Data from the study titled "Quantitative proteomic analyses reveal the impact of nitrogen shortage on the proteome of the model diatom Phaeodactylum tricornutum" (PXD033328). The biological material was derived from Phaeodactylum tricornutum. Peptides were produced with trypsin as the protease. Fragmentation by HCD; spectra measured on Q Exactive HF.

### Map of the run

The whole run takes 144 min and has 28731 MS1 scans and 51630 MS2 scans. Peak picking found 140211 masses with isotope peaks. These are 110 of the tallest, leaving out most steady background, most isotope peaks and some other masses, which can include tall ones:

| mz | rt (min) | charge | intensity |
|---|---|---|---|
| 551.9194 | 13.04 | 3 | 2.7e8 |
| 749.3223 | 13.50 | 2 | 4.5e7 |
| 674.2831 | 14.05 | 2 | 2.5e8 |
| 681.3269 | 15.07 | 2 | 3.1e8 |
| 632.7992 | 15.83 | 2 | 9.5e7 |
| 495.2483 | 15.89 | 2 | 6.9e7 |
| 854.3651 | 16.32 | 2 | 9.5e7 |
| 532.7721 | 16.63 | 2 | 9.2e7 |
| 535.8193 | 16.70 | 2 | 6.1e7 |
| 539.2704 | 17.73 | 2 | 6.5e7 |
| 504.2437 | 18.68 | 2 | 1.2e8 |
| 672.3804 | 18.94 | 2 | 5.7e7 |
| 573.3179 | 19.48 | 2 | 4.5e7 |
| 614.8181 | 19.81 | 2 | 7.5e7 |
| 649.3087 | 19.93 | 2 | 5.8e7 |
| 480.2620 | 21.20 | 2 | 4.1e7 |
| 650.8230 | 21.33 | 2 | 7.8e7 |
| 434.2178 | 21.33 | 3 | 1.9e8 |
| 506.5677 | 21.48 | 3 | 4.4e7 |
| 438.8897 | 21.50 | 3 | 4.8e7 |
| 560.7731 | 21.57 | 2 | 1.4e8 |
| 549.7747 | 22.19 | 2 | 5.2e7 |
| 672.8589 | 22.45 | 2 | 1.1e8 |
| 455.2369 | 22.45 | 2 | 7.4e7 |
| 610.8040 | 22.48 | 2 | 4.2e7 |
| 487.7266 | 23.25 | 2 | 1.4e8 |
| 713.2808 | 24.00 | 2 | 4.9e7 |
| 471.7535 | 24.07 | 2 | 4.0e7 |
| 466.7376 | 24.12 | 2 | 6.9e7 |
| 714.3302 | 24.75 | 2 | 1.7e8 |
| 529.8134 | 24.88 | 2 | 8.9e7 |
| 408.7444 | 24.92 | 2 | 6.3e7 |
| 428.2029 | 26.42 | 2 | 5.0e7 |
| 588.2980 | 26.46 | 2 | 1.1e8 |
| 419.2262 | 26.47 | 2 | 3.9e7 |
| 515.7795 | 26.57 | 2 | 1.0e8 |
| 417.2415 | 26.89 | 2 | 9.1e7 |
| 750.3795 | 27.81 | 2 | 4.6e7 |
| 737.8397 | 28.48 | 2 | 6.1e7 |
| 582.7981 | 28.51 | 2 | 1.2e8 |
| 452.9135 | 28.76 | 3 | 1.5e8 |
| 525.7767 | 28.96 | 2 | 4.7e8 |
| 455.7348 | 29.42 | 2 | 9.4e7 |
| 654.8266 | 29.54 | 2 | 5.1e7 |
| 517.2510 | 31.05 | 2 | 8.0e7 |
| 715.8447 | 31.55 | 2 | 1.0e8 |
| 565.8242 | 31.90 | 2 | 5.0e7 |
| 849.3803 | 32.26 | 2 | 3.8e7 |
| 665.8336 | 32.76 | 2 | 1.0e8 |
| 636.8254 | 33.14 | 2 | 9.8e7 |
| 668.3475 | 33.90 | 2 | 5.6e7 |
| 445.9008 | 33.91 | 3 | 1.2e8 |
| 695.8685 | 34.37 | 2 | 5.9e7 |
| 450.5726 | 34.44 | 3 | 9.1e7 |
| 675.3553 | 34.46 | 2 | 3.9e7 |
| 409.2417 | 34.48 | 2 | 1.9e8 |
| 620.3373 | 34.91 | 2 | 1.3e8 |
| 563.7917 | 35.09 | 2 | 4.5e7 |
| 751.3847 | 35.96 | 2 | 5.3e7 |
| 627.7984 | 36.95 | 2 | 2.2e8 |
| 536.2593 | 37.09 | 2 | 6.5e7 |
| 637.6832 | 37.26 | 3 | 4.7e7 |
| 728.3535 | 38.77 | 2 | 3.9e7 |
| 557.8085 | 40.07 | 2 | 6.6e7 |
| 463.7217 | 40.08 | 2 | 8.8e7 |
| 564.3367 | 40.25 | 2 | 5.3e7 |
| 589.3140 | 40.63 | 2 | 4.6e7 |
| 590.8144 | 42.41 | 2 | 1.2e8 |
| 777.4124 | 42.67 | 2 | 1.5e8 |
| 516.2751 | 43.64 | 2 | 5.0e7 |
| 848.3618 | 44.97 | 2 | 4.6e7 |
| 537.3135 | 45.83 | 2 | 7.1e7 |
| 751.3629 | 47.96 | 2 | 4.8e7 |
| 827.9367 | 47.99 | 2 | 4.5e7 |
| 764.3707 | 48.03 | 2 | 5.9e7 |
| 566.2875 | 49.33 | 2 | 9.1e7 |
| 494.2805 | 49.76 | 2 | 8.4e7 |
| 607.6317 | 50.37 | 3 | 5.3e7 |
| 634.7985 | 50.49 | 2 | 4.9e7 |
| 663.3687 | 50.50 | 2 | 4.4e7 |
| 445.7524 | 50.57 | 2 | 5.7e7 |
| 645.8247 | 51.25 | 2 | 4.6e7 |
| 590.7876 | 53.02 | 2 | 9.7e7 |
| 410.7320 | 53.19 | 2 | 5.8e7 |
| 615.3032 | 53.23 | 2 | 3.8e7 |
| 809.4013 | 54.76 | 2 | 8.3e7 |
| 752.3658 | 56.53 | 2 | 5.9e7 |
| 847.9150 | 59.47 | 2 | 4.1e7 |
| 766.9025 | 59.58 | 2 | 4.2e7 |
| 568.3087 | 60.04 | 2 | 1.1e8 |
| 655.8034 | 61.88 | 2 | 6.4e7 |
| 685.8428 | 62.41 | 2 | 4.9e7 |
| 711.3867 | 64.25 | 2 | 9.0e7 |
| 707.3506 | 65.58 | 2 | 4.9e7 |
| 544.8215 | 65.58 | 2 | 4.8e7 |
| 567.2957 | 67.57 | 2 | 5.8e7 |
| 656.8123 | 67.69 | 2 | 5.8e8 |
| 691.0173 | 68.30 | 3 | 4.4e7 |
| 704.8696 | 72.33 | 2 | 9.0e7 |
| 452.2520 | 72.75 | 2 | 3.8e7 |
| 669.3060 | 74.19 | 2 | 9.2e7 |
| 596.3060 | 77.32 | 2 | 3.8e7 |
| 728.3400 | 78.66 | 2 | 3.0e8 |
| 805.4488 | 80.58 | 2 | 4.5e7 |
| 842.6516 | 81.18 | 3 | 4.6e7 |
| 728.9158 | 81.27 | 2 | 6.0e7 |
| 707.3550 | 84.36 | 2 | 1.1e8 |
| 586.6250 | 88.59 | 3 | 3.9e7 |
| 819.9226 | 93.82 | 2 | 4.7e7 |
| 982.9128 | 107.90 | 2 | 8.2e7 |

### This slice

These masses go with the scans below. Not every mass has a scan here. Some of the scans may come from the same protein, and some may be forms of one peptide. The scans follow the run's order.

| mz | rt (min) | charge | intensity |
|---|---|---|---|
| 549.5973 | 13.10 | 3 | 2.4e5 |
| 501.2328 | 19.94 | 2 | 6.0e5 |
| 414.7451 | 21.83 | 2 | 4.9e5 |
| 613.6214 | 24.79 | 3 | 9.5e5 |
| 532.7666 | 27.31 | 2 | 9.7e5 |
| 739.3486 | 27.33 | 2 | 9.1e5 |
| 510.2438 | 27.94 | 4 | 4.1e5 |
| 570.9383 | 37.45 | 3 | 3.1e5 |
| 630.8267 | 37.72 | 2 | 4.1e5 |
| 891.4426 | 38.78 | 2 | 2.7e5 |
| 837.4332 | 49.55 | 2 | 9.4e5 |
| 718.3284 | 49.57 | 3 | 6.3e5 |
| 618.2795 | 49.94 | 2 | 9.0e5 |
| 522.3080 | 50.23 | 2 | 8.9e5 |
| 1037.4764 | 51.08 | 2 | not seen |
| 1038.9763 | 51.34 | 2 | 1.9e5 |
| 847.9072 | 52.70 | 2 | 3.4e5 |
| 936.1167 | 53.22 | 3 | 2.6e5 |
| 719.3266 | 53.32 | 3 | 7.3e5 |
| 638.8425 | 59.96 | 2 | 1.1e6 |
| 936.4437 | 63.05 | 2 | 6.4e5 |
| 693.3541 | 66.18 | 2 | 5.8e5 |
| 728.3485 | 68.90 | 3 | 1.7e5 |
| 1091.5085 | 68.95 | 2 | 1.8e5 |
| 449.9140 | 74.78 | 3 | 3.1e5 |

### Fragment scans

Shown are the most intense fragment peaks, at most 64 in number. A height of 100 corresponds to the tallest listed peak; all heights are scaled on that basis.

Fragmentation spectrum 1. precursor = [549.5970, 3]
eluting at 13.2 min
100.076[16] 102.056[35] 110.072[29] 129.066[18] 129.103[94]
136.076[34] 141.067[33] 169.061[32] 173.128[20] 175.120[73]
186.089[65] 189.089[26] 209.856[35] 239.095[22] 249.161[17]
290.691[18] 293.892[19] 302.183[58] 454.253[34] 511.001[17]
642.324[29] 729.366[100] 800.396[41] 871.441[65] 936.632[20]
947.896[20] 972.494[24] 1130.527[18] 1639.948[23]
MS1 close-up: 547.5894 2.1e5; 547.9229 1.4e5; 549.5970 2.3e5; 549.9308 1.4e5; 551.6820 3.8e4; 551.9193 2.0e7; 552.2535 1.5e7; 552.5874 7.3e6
Sequences that fit:
1) ANTDVSSTAASSTAAHR: firm, 99%
Source protein: Uncharacterized protein (PHATRDRAFT_34295, B7FVM5)
Fragment ions:
y1: 175.120
y4: 454.253
y6: 642.324
y7: 729.366
y8: 800.396
y9: 871.441
y10: 972.494
b2: 186.089
b2-NH3: 169.061
ST internal: 189.089
imm. H: 110.072

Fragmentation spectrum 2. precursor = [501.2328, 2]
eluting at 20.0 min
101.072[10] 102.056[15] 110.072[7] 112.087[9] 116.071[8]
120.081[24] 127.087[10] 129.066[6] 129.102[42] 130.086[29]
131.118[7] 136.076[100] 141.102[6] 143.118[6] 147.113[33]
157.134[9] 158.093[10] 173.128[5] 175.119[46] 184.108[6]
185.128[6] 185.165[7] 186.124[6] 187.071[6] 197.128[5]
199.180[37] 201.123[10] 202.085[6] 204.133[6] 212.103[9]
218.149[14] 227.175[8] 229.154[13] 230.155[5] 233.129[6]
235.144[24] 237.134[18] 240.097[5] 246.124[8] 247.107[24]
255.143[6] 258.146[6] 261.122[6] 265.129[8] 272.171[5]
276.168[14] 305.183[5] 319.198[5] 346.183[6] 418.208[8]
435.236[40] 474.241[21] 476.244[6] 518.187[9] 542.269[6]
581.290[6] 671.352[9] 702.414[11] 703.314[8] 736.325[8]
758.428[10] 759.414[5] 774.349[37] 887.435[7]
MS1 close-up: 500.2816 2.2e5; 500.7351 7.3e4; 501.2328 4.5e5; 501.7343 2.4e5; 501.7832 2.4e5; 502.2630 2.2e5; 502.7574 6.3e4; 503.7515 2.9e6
Sequences that fit:
1) QYEDFTAK: firm, 98%
Source protein: AAA+ ATPase domain-containing protein (PHATRDRAFT_41850, B7FUQ8)
Fragment ions:
y1: 147.113
y2: 218.149
y3: 319.198
y5: 581.290
y1-H2O: 129.102
y1-NH3: 130.086
y2-NH3: 201.123
b4-H2O: 518.187
a1: 101.072
imm. E: 102.056
imm. F: 120.081
imm. Y: 136.076

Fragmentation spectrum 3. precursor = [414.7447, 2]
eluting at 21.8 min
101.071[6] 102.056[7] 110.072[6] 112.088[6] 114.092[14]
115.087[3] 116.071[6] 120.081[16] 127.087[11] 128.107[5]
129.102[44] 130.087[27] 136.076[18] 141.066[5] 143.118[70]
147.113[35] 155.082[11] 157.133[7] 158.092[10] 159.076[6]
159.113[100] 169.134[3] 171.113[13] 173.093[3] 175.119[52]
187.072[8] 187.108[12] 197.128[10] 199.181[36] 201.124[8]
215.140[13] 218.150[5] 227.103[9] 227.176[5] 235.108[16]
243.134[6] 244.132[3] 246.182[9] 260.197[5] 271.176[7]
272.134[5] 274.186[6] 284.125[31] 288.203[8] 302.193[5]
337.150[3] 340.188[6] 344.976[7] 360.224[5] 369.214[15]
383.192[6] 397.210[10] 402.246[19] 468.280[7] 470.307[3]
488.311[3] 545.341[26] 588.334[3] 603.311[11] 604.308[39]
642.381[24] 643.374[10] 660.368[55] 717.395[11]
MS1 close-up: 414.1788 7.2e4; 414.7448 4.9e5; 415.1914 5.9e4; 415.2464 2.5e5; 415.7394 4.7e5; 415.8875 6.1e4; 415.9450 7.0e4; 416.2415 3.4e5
Sequences that fit:
1) SVGPEIVK: firm, 98%
Source protein: AAA+ ATPase domain-containing protein (PHATRDRAFT_41850, B7FUQ8)
Fragment ions:
y1: 147.113
y2: 246.182
y4: 488.311
y6: 642.381
b2: 187.108
b3: 244.132
y1-H2O: 129.102
y1-NH3: 130.087
a2: 159.113
GPE internal: 284.125
PEI internal: 340.188
VGPE internal: 383.192
GPEI internal: 397.210
imm. E: 102.056

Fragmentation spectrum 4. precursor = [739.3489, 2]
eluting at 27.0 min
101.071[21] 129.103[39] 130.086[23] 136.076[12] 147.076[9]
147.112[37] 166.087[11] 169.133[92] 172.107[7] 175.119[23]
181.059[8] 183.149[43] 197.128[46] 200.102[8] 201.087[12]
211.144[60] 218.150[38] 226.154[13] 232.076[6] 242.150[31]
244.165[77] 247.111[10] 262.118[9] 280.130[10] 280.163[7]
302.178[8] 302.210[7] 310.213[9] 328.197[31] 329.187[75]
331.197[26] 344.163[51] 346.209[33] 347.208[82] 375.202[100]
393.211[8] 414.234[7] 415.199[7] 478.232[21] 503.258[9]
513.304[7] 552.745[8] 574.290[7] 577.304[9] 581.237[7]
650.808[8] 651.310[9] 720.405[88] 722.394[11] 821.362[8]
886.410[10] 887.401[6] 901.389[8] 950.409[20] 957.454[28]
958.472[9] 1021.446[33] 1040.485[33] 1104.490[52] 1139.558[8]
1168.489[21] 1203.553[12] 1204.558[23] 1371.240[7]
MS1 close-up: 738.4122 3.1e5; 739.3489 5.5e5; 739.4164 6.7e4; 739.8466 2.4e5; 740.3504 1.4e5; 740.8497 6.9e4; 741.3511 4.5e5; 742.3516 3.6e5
Sequences that fit:
1) LPVM[Oxidation]AEEDVM[Oxidation]SPK: firm, 99%
Source protein: Uncharacterized protein (PHATRDRAFT_44423, B7FU18)
Fragment ions:
y1: 147.112
y2: 244.165
y3: 331.197
y4: 478.232
y5: 577.304
y7: 821.362
y8: 950.409
y9: 1021.446
y10: 1168.489
b2: 211.144
b3: 310.213
b8: 901.389
y1-H2O: 129.103
y1-NH3: 130.086
y2-H2O: 226.154
y4-CH4SO: 414.234
y5-CH4SO: 513.304
y8-CH4SO: 886.410
y9-CH4SO: 957.454
y10-CH4SO: 1104.490
y11-CH4SO: 1203.553
a2: 183.149
PVM[Oxidation] internal: 344.163
PVM[Oxidation]A internal: 415.199

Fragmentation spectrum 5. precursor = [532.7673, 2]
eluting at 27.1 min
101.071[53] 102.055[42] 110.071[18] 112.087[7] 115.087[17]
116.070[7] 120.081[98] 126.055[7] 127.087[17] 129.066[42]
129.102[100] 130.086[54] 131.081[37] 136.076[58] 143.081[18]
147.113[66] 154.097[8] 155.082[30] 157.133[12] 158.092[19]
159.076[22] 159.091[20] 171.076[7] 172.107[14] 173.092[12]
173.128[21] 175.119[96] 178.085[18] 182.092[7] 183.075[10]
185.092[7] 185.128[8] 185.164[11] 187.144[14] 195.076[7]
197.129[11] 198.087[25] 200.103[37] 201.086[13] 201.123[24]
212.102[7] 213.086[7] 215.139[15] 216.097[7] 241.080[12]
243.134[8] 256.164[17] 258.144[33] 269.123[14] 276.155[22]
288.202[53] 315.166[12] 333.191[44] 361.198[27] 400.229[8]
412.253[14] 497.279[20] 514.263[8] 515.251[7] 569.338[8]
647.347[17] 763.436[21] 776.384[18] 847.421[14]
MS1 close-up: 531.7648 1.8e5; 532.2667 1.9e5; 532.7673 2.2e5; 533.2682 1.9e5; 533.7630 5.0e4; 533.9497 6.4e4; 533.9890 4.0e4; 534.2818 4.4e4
Sequences that fit:
1) QAFEEAIEK: good, 90%
Source protein: AAA+ ATPase domain-containing protein (PHATRDRAFT_41850, B7FUQ8)
Fragment ions:
y1: 147.113
y2: 276.155
b2: 200.103
y1-H2O: 129.102
y1-NH3: 130.086
y2-H2O: 258.144
y7-H2O: 847.421
b2-H2O: 182.092
b2-NH3: 183.075
a1: 101.071
a2: 172.107
imm. E: 102.055
imm. F: 120.081

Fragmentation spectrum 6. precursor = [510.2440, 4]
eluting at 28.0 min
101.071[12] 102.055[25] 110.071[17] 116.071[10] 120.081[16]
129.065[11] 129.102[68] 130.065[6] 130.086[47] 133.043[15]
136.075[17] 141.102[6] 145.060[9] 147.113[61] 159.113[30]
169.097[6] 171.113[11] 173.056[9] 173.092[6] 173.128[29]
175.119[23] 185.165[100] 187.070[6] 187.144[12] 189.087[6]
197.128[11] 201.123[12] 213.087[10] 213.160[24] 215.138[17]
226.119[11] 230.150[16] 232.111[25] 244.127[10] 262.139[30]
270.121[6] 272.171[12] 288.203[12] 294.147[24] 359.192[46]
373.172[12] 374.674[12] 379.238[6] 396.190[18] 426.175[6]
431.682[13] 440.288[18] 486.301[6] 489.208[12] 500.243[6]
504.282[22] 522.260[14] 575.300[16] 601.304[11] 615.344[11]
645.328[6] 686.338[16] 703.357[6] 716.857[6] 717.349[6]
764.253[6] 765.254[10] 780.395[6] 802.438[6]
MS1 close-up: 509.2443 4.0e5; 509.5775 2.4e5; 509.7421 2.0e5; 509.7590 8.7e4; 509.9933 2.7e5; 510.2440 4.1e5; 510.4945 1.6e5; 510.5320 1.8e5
Sequences that fit:
1) DGEC[Carbamidomethyl]VSVTGTHLGHNIPDK at M+2: good, 90%
Source protein: Uncharacterized protein (PHATRDRAFT_44423, B7FU18)
Fragment ions:
y1: 147.113
y2: 262.139
y3: 359.192
y7: 780.395
y12 2+: 645.328
b2: 173.056
y1-H2O: 129.102
y1-NH3: 130.086
y2-H2O: 244.127
a2: 145.060
imm. E: 102.055
imm. H: 110.071
imm. C(cam): 133.043

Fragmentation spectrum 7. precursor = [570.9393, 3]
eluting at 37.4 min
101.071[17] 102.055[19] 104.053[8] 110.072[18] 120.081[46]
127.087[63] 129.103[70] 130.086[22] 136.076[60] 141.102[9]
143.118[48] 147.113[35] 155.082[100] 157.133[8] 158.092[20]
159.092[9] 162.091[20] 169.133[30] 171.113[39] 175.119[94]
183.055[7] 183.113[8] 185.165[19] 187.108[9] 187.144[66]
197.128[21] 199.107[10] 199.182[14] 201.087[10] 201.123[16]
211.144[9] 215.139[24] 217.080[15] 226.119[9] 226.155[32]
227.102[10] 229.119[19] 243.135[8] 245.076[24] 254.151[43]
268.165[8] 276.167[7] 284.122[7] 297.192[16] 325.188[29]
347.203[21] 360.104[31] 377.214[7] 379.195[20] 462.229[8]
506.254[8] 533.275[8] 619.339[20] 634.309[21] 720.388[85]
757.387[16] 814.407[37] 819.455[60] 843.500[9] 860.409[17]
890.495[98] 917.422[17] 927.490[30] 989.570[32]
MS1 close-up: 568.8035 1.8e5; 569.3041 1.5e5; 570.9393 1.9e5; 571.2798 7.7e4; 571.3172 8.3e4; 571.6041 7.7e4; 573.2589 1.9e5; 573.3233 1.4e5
Sequences that fit:
1) AVLAEM[Oxidation]YGPETADATR: firm, 99%
Source protein: Triosephosphate isomerase (PHATRDRAFT_50738, B7FT67)
Fragment ions:
y1: 175.119
y2: 276.167
y3: 347.203
y4: 462.229
y5: 533.275
y6: 634.309
y8: 860.409
y9: 917.422
b2: 171.113
y1-NH3: 158.092
a2: 143.118
GPE internal: 284.122
imm. E: 102.055
imm. M: 104.053
imm. Y: 136.076

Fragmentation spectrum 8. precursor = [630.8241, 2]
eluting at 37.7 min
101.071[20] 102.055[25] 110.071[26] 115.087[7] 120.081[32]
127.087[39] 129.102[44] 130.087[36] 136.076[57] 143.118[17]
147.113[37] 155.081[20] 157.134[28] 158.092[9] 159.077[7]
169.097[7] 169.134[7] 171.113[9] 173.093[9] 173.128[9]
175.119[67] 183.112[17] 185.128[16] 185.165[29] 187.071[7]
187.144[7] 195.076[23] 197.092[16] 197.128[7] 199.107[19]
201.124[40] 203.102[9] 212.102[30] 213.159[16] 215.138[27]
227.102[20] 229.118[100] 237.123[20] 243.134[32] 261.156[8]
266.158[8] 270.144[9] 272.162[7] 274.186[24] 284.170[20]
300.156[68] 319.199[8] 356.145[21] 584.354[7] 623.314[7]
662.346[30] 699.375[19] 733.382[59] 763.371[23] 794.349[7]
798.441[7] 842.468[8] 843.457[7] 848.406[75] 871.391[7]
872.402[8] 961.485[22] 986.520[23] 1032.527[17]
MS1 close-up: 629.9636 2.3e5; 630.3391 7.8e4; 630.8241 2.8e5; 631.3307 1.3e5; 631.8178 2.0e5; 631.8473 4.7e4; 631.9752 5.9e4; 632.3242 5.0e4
Sequences that fit:
1) LDALDASTAEVR: firm, 99%
Source protein: Frustulin 5 (Fru5_1, B7FXR2)
Fragment ions:
y1: 175.119
y2: 274.186
y6: 662.346
y7: 733.382
y8: 848.406
y9: 961.485
y10: 1032.527
b2: 229.118
b3: 300.156
y1-NH3: 158.092
a2: 201.124
a3: 272.162
imm. E: 102.055

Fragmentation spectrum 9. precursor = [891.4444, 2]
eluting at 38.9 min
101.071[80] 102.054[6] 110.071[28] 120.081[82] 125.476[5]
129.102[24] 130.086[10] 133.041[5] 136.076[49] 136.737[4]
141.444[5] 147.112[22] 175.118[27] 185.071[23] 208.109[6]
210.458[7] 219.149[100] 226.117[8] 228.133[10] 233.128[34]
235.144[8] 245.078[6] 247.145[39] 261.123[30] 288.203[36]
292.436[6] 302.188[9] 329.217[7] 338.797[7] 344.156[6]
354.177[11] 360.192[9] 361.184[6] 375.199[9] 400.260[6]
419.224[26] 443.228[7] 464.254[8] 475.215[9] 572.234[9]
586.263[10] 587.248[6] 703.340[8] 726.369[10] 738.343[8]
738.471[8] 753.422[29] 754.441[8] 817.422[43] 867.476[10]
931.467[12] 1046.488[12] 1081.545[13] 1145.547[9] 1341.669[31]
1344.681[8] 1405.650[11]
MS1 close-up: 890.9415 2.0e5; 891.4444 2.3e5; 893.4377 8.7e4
Sequences that fit:
1) FVQPYVDNPQQAM[Oxidation]VK at M+2: firm, 99%
Source protein: AAA+ ATPase domain-containing protein (PHATRDRAFT_41850, B7FUQ8)
Fragment ions:
y1: 147.112
y4: 464.254
y7: 817.422
y8: 931.467
y9: 1046.488
y10: 1145.547
y12 2+: 703.340
b2: 247.145
b3: 375.199
y1-H2O: 129.102
y1-NH3: 130.086
y3-CH4SO: 329.217
y7-CH4SO: 753.422
y12-CH4SO: 1341.669
a2: 219.149
PQQ internal: 354.177
PYV internal: 360.192
PYVD internal: 475.215
imm. Q: 101.071
imm. F: 120.081
imm. Y: 136.076

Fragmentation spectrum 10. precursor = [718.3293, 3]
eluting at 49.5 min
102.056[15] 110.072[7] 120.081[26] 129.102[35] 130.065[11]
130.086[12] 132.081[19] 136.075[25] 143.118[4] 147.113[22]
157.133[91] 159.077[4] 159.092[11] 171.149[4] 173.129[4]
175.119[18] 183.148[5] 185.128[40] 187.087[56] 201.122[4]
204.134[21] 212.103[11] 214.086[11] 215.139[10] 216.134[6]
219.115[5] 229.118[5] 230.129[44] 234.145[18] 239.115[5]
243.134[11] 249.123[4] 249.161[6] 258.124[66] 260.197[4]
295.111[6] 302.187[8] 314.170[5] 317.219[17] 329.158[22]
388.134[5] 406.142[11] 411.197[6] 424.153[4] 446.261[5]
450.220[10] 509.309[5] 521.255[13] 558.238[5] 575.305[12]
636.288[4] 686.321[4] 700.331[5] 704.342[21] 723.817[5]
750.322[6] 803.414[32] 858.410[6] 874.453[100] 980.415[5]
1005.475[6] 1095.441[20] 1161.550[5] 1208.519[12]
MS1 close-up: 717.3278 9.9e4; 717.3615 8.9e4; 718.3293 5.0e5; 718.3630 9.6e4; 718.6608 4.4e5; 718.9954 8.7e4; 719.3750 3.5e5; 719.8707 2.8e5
Sequences that fit:
1) ALEFM[Oxidation]VTHIDTENDASESK: firm, 99%
Source protein: AAA+ ATPase domain-containing protein (PHATRDRAFT_41850, B7FUQ8)
Fragment ions:
y1: 147.113
y2: 234.145
y4: 450.220
y5: 521.255
y6: 636.288
y7: 750.322
y9: 980.415
y10: 1095.441
y11: 1208.519
y13 2+: 723.817
b2: 185.128
b3: 314.170
y1-H2O: 129.102
y1-NH3: 130.086
y2-H2O: 216.134
a2: 157.133
EFM[Oxidation]-H2O internal: 406.142
EFM[Oxidation] internal: 424.153
imm. E: 102.056
imm. H: 110.072
imm. F: 120.081

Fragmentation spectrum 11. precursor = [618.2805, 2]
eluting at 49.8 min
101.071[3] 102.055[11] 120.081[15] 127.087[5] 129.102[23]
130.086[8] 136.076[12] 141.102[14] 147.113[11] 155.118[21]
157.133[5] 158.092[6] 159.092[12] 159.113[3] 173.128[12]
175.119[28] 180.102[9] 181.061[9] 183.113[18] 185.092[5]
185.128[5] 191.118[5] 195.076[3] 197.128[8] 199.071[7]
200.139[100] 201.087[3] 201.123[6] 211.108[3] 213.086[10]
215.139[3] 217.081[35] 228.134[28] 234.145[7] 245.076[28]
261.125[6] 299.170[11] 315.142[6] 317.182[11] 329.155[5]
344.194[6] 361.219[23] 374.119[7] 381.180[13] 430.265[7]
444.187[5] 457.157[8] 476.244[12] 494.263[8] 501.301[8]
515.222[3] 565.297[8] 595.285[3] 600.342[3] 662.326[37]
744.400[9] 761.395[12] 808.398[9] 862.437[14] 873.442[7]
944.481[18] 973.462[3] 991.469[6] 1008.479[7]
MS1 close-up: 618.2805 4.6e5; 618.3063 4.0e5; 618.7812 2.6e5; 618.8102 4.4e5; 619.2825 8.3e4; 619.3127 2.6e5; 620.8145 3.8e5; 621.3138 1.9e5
Sequences that fit:
1) DEETVWDSVR: firm, 99%
Source protein: Uncharacterized protein (PHATRDRAFT_44423, B7FU18)
Fragment ions:
y1: 175.119
y3: 361.219
y4: 476.244
y5: 662.326
y6: 761.395
y7: 862.437
y8: 991.469
b2: 245.076
b3: 374.119
y1-NH3: 158.092
y3-NH3: 344.194
y8-H2O: 973.462
b4-H2O: 457.157
a2: 217.081
imm. E: 102.055
imm. W: 159.092

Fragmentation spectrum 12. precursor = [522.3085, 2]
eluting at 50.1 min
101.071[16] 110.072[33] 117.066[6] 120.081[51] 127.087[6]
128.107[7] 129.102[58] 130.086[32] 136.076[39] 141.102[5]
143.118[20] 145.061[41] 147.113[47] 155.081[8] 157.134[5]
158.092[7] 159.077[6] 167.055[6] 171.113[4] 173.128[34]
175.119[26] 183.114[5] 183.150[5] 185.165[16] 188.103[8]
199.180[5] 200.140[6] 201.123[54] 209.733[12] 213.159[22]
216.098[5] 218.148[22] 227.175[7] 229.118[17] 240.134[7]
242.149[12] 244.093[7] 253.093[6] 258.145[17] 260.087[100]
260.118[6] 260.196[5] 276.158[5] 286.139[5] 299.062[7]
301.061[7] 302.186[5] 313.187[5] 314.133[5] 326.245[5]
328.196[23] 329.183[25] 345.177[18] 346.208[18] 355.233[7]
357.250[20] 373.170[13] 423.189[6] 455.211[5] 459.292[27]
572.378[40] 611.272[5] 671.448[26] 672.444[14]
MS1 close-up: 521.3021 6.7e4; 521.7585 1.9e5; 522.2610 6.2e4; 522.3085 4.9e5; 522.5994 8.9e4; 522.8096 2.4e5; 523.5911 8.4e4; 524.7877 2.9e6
Sequences that fit:
1) SGDLVLLQAK: firm, 99%
Source protein: AAA+ ATPase domain-containing protein (PHATRDRAFT_41850, B7FUQ8)
Fragment ions:
y1: 147.113
y2: 218.148
y3: 346.208
y4: 459.292
y5: 572.378
y6: 671.448
b2: 145.061
b3: 260.087
b4: 373.170
y1-H2O: 129.102
y1-NH3: 130.086
y2-H2O: 200.140
y2-NH3: 201.123
y3-H2O: 328.196
y3-NH3: 329.183
a2: 117.066
a4: 345.177
LV-CO internal: 185.165
LL-CO internal: 199.180
LV internal: 213.159
LL internal: 227.175
DL internal: 229.118
LQ internal: 242.149
GDL internal: 286.139
LQA internal: 313.187
LVL internal: 326.245
LLQ internal: 355.233
imm. Q: 101.071

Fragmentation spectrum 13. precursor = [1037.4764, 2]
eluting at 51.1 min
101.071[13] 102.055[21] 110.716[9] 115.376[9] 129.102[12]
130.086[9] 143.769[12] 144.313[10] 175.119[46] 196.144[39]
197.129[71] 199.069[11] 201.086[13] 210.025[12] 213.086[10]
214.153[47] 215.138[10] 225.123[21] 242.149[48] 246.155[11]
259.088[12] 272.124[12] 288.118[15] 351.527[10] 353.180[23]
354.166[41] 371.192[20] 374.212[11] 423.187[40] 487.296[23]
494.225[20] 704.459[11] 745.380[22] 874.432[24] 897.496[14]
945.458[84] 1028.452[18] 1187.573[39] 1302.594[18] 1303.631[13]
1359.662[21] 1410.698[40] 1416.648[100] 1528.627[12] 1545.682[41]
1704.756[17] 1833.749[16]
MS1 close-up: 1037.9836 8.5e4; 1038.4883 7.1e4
Sequences that fit:
1) QLESAEGGDEIAEEELQAR: good, 90%
Source protein: AAA+ ATPase domain-containing protein (PHATRDRAFT_41850, B7FUQ8)
Fragment ions:
y1: 175.119
y2: 246.155
y3: 374.212
y4: 487.296
y6: 745.380
y7: 874.432
y8: 945.458
y10: 1187.573
y11: 1302.594
y13: 1416.648
y14: 1545.682
b2: 242.149
b3: 371.192
b2-NH3: 225.123
b3-H2O: 353.180
b3-NH3: 354.166
a1: 101.071
a2: 214.153
parent-H2O 2+: 1028.452
AE internal: 201.086
ESA internal: 288.118
imm. E: 102.055

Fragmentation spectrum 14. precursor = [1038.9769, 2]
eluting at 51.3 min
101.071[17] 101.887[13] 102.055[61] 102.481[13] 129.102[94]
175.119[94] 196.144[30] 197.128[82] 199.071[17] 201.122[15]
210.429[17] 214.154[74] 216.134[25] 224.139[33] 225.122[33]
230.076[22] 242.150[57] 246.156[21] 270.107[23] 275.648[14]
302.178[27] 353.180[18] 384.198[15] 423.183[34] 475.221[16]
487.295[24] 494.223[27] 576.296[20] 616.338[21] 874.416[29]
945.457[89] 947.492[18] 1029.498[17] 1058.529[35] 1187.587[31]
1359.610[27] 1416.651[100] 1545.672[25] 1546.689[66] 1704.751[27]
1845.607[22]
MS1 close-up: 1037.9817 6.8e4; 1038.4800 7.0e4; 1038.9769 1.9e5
Sequences that fit:
1) QLESAEGGDEIAEEELQAR at M+3: good, 85%
Source protein: AAA+ ATPase domain-containing protein (PHATRDRAFT_41850, B7FUQ8)
Fragment ions:
y1: 175.119
y2: 246.156
y4: 487.295
y5: 616.338
y7: 874.416
y8: 945.457
y9: 1058.529
y10: 1187.587
y12: 1359.610
y13: 1416.651
y14: 1545.672
b2: 242.150
b2-H2O: 224.139
b2-NH3: 225.122
b3-H2O: 353.180
a1: 101.071
a2: 214.154
GGD internal: 230.076
imm. E: 102.055

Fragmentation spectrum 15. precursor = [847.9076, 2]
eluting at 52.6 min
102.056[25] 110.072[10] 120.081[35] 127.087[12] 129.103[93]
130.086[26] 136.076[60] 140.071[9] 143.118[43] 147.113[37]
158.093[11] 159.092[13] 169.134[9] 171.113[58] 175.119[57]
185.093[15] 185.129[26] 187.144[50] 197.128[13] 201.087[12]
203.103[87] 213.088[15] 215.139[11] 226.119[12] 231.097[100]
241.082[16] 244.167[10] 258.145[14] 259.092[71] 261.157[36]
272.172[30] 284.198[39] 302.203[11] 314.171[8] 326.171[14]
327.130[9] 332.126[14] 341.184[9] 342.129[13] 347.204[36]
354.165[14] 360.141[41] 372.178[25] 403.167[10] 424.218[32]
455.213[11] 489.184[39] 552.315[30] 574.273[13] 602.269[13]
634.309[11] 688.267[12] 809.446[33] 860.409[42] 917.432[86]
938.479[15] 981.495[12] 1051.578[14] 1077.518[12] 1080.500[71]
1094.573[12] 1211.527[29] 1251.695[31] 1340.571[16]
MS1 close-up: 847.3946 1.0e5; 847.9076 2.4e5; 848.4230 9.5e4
Compared with scan 7, this peptide measures about 16.00 Da lighter. Shared peaks include scan 7's b2, y1, y3, y6, y8 and y9.
Sequences that fit:
1) AVLAEMYGPETADATR: firm, 99%
Source protein: Triosephosphate isomerase (PHATRDRAFT_50738, B7FT67)
Fragment ions:
y1: 175.119
y3: 347.204
y6: 634.309
y8: 860.409
y9: 917.432
y10: 1080.500
y11: 1211.527
y12: 1340.571
b2: 171.113
b3: 284.198
y1-NH3: 158.093
a2: 143.118
LAE internal: 314.171
AEM internal: 332.126
imm. E: 102.056
imm. Y: 136.076

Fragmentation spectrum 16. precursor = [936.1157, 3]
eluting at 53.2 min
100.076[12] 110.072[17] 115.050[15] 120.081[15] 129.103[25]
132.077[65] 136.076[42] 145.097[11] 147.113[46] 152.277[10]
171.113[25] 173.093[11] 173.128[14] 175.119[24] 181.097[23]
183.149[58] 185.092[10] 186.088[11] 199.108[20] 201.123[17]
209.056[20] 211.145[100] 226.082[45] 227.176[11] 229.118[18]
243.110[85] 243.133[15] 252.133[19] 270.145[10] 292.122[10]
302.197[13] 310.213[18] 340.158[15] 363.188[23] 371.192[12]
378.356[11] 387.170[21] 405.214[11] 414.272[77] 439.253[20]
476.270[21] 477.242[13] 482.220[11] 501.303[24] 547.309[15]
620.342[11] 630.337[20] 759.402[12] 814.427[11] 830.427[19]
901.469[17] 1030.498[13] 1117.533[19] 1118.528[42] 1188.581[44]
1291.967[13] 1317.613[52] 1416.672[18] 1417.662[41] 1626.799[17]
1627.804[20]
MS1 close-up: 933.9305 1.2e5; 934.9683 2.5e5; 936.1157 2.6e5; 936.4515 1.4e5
Sequences that fit:
1) ATPTATETTFQSDDTHVQNTLALSEK: good, 90%
Source protein: Geranylgeranyl transferase type-2 subunit alpha (PTTT1_LOCUS5971, A0A8J9X079)
Fragment ions:
y1: 147.113
y3: 363.188
y4: 476.270
y5: 547.309
y11 2+: 620.342
y24 2+: 1317.613
b2: 173.093
b3: 270.145
b4: 371.192
y1-H2O: 129.103
b3-H2O: 252.133
a2: 145.097
imm. H: 110.072
imm. F: 120.081

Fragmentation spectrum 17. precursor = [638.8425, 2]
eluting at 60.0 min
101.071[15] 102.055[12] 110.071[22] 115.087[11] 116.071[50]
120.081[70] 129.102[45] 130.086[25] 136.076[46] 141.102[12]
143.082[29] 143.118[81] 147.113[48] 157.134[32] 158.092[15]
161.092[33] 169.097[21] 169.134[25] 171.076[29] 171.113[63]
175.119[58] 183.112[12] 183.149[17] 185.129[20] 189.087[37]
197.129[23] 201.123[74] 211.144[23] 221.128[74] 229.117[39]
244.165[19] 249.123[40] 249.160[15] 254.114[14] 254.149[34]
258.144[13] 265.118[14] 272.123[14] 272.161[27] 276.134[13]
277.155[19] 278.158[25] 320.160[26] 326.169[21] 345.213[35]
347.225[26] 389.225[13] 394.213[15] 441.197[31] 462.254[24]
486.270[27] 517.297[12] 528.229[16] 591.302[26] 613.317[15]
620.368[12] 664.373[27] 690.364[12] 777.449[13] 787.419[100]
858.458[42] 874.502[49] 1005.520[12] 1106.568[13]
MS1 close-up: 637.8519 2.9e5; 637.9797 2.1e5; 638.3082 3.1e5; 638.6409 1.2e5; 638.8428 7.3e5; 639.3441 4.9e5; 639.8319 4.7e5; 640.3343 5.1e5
Sequences that fit:
1) AVTFAPVEDSLK: firm, 99%
Source protein: AAA+ ATPase domain-containing protein (PHATRDRAFT_41850, B7FUQ8)
Fragment ions:
y1: 147.113
y3: 347.225
y4: 462.254
y5: 591.302
y6: 690.364
y7: 787.419
y7 2+: 394.213
y8: 858.458
y9: 1005.520
y10: 1106.568
b2: 171.113
b3: 272.161
y1-H2O: 129.102
y1-NH3: 130.086
b3-H2O: 254.149
a2: 143.118
a3: 244.165
TFA internal: 320.160
PVE internal: 326.169
PVED internal: 441.197
PVEDS internal: 528.229
imm. E: 102.055
imm. F: 120.081

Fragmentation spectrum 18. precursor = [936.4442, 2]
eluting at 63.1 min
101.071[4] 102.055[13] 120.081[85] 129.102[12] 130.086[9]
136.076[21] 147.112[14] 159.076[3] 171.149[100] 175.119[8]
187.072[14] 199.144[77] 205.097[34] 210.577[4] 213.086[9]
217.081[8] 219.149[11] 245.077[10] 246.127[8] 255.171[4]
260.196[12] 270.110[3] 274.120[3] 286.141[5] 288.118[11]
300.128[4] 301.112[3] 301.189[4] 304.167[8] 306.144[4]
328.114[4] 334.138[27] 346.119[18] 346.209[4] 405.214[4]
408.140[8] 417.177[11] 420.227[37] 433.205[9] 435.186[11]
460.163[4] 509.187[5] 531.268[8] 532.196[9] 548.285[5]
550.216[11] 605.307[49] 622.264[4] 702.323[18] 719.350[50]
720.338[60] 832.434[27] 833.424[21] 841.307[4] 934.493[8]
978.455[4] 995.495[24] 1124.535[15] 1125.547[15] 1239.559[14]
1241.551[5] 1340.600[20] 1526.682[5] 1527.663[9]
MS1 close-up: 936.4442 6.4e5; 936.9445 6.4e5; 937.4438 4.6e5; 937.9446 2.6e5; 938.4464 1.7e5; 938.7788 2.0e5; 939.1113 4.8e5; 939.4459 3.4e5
Sequences that fit:
1) VVFGETDEYINGQC[Carbamidomethyl]LK: firm, 99%
Source protein: Triosephosphate isomerase (PHATRDRAFT_50738, B7FT67)
Fragment ions:
y1: 147.112
y2: 260.196
y3: 420.227
y4: 548.285
y5: 605.307
y6: 719.350
y7: 832.434
y8: 995.495
y9: 1124.535
y10: 1239.559
y11: 1340.600
y13: 1526.682
b2: 199.144
b3: 346.209
y1-H2O: 129.102
y1-NH3: 130.086
y6-NH3: 702.323
a2: 171.149
GE-CO internal: 159.076
GE internal: 187.072
FG internal: 205.097
TD internal: 217.081
DE internal: 245.077
C[Carbamidomethyl]L-CO internal: 246.127
GET-H2O internal: 270.110
C[Carbamidomethyl]L internal: 274.120
GET internal: 288.118
NGQ internal: 300.128
VFG internal: 304.167
FGE internal: 334.138
GQC[Carbamidomethyl] internal: 346.119
DEY internal: 408.140
VFGE internal: 433.205
FGET internal: 435.186
NGQC[Carbamidomethyl] internal: 460.163
TDEY internal: 509.187
imm. Q: 101.071
imm. E: 102.055
imm. F: 120.081
imm. Y: 136.076
y9 13C: 1125.547

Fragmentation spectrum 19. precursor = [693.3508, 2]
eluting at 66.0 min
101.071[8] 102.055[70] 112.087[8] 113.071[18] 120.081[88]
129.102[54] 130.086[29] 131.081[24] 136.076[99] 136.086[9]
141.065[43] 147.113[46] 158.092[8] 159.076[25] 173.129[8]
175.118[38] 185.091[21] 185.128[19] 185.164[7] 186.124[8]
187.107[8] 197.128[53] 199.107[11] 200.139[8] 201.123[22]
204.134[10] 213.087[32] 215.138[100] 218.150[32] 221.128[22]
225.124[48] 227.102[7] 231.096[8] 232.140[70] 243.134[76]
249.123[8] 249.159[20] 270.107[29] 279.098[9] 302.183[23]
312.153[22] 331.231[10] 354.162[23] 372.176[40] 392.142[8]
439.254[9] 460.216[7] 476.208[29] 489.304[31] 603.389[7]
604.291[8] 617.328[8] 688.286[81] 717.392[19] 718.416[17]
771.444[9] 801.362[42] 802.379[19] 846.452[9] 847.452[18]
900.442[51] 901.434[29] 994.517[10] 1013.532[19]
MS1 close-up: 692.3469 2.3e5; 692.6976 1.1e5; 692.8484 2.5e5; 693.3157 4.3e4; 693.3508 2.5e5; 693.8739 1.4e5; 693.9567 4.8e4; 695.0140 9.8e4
Sequences that fit:
1) ELEIVIPDEDGR at M+1: firm, 99%
Source protein: AAA+ ATPase domain-containing protein (PHATRDRAFT_41850, B7FUQ8)
Fragment ions:
y1: 175.118
y2: 232.140
y4: 476.208
y6: 688.286
y7: 801.362
y8: 900.442
y9: 1013.532
b2: 243.134
b3: 372.176
y1-NH3: 158.092
b2-H2O: 225.124
b3-H2O: 354.162
a1: 102.055
a2: 215.138
imm. R-NH3: 112.087

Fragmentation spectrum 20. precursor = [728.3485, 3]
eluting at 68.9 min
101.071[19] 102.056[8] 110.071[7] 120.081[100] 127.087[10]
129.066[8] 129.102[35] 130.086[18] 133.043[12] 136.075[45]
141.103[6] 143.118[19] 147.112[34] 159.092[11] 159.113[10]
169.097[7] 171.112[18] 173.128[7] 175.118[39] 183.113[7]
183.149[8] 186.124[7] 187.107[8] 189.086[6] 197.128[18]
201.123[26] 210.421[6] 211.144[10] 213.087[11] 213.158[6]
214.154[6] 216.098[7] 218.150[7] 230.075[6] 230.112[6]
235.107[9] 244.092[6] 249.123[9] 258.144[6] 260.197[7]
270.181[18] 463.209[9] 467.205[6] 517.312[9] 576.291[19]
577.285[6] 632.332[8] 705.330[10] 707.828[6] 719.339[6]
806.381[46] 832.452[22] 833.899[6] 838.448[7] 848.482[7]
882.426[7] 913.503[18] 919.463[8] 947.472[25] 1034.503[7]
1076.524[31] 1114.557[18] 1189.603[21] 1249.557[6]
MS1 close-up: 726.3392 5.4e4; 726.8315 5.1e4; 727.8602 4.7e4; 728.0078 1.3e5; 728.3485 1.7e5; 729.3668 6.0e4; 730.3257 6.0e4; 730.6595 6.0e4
Sequences that fit:
1) QLADATEGFSGADITEIC[Carbamidomethyl]QR at M+1: good, 90%
Source protein: AAA+ ATPase domain-containing protein (PHATRDRAFT_41850, B7FUQ8)
Fragment ions:
y1: 175.118
y3: 463.209
y4: 576.291
y5: 705.330
y6: 806.381
y7: 919.463
y8: 1034.503
a1: 101.071
a2: 214.154
SGA internal: 216.098
GAD internal: 244.092
imm. E: 102.056
imm. F: 120.081
imm. C(cam): 133.043

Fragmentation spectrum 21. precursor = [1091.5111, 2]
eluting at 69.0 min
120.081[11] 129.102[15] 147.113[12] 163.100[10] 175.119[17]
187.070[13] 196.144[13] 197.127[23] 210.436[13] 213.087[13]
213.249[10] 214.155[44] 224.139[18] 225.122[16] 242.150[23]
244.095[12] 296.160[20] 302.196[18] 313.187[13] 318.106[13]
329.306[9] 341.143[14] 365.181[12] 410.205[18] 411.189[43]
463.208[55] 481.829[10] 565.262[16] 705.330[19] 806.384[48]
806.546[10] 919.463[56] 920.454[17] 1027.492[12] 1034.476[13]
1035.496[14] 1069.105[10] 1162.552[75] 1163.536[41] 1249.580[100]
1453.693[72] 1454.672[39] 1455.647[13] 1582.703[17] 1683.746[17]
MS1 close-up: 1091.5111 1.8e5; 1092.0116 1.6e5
Sequences that fit:
1) QLADATEGFSGADITEIC[Carbamidomethyl]QR: firm, 99%
Source protein: AAA+ ATPase domain-containing protein (PHATRDRAFT_41850, B7FUQ8)
Fragment ions:
y1: 175.119
y3: 463.208
y5: 705.330
y6: 806.384
y7: 919.463
y8: 1034.476
y10: 1162.552
y11: 1249.580
y13: 1453.693
y14: 1582.703
y15: 1683.746
y19 2+: 1027.492
b2: 242.150
b3: 313.187
b2-H2O: 224.139
b2-NH3: 225.122
b3-NH3: 296.160
b4-H2O: 410.205
b4-NH3: 411.189
a2: 214.155
AD internal: 187.070
GAD internal: 244.095
imm. F: 120.081

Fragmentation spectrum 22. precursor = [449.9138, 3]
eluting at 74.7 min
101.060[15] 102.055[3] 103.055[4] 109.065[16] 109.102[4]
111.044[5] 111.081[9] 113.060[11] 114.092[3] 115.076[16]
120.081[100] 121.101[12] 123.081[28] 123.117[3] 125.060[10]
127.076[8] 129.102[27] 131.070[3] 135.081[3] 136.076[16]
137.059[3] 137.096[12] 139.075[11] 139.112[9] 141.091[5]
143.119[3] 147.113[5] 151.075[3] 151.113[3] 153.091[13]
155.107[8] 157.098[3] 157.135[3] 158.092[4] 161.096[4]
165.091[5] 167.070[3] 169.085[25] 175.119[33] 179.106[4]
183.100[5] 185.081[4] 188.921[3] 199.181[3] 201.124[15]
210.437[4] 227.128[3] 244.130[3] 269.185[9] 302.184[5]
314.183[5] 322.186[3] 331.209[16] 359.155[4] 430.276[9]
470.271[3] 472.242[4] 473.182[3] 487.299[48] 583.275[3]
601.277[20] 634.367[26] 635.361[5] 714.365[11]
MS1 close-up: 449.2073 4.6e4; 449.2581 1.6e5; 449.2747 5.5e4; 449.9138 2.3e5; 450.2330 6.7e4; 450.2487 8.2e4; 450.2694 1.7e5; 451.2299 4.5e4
Sequences that fit:
1) ISADVDLFQIAR: good, 90%
Source protein: AAA+ ATPase domain-containing protein (PHATRDRAFT_41850, B7FUQ8)
Fragment ions:
y1: 175.119
y4: 487.299
y5: 634.367
b2: 201.124
b6: 601.277
b7: 714.365
y1-NH3: 158.092
y4-NH3: 470.271
b6-H2O: 583.275
imm. F: 120.081

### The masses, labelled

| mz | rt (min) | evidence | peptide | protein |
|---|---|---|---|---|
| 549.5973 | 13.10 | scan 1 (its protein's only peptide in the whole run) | ANTDVSSTAASSTAAHR | Uncharacterized protein (B7FVM5) (rests on one peptide) |
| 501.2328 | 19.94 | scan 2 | QYEDFTAK | AAA+ ATPase domain-containing protein (B7FUQ8) |
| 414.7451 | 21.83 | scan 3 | SVGPEIVK | AAA+ ATPase domain-containing protein (B7FUQ8) |
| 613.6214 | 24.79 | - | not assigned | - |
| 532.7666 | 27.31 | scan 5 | QAFEEAIEK | AAA+ ATPase domain-containing protein (B7FUQ8) |
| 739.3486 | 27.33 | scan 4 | LPVM[Oxidation]AEEDVM[Oxidation]SPK | Uncharacterized protein (B7FU18) |
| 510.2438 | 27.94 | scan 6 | DGEC[Carbamidomethyl]VSVTGTHLGHNIPDK at M+2 | Uncharacterized protein (B7FU18) |
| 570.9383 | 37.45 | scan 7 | AVLAEM[Oxidation]YGPETADATR | Triosephosphate isomerase (B7FT67) |
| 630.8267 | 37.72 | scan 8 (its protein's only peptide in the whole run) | LDALDASTAEVR | Frustulin 5 (B7FXR2) (rests on one peptide) |
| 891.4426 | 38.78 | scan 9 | FVQPYVDNPQQAM[Oxidation]VK at M+2 | AAA+ ATPase domain-containing protein (B7FUQ8) |
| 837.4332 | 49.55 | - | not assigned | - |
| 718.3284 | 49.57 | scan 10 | ALEFM[Oxidation]VTHIDTENDASESK | AAA+ ATPase domain-containing protein (B7FUQ8) |
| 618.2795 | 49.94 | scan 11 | DEETVWDSVR | Uncharacterized protein (B7FU18) |
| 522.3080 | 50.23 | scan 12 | SGDLVLLQAK | AAA+ ATPase domain-containing protein (B7FUQ8) |
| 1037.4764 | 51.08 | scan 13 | QLESAEGGDEIAEEELQAR | AAA+ ATPase domain-containing protein (B7FUQ8) |
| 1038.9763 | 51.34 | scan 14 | QLESAEGGDEIAEEELQAR at M+3 | AAA+ ATPase domain-containing protein (B7FUQ8) |
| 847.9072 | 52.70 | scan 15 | AVLAEMYGPETADATR | Triosephosphate isomerase (B7FT67) |
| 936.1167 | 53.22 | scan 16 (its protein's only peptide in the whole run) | ATPTATETTFQSDDTHVQNTLALSEK | Geranylgeranyl transferase type-2 subunit alpha (A0A8J9X079) (rests on one peptide) |
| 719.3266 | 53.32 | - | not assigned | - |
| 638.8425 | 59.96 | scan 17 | AVTFAPVEDSLK | AAA+ ATPase domain-containing protein (B7FUQ8) |
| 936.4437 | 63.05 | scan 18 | VVFGETDEYINGQC[Carbamidomethyl]LK | Triosephosphate isomerase (B7FT67) |
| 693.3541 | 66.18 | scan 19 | ELEIVIPDEDGR at M+1 | AAA+ ATPase domain-containing protein (B7FUQ8) |
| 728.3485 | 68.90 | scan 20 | QLADATEGFSGADITEIC[Carbamidomethyl]QR at M+1 | AAA+ ATPase domain-containing protein (B7FUQ8) |
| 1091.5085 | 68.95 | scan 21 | QLADATEGFSGADITEIC[Carbamidomethyl]QR | AAA+ ATPase domain-containing protein (B7FUQ8) |
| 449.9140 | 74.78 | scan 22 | ISADVDLFQIAR | AAA+ ATPase domain-containing protein (B7FUQ8) |

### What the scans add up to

- Scans 2, 3, 5, 9, 10, 12, 13, 14, 17, 19, 20, 21 and 22: 11 peptides of AAA+ ATPase domain-containing protein (PHATRDRAFT_41850, B7FUQ8). These scans cover residues 17-26, 33-78, 92-110, 214-222, 292-303, 316-327, 601-620 and 645-660 of its 685 residues.
- Scans 4, 6 and 11: 3 peptides of Uncharacterized protein (PHATRDRAFT_44423, B7FU18). These scans cover residues 58-70, 162-171 and 175-193 of its 212 residues.
- Scans 7, 15 and 18: 2 peptides of Triosephosphate isomerase (PHATRDRAFT_50738, B7FT67). These scans cover residues 138-153 and 230-245 of its 290 residues.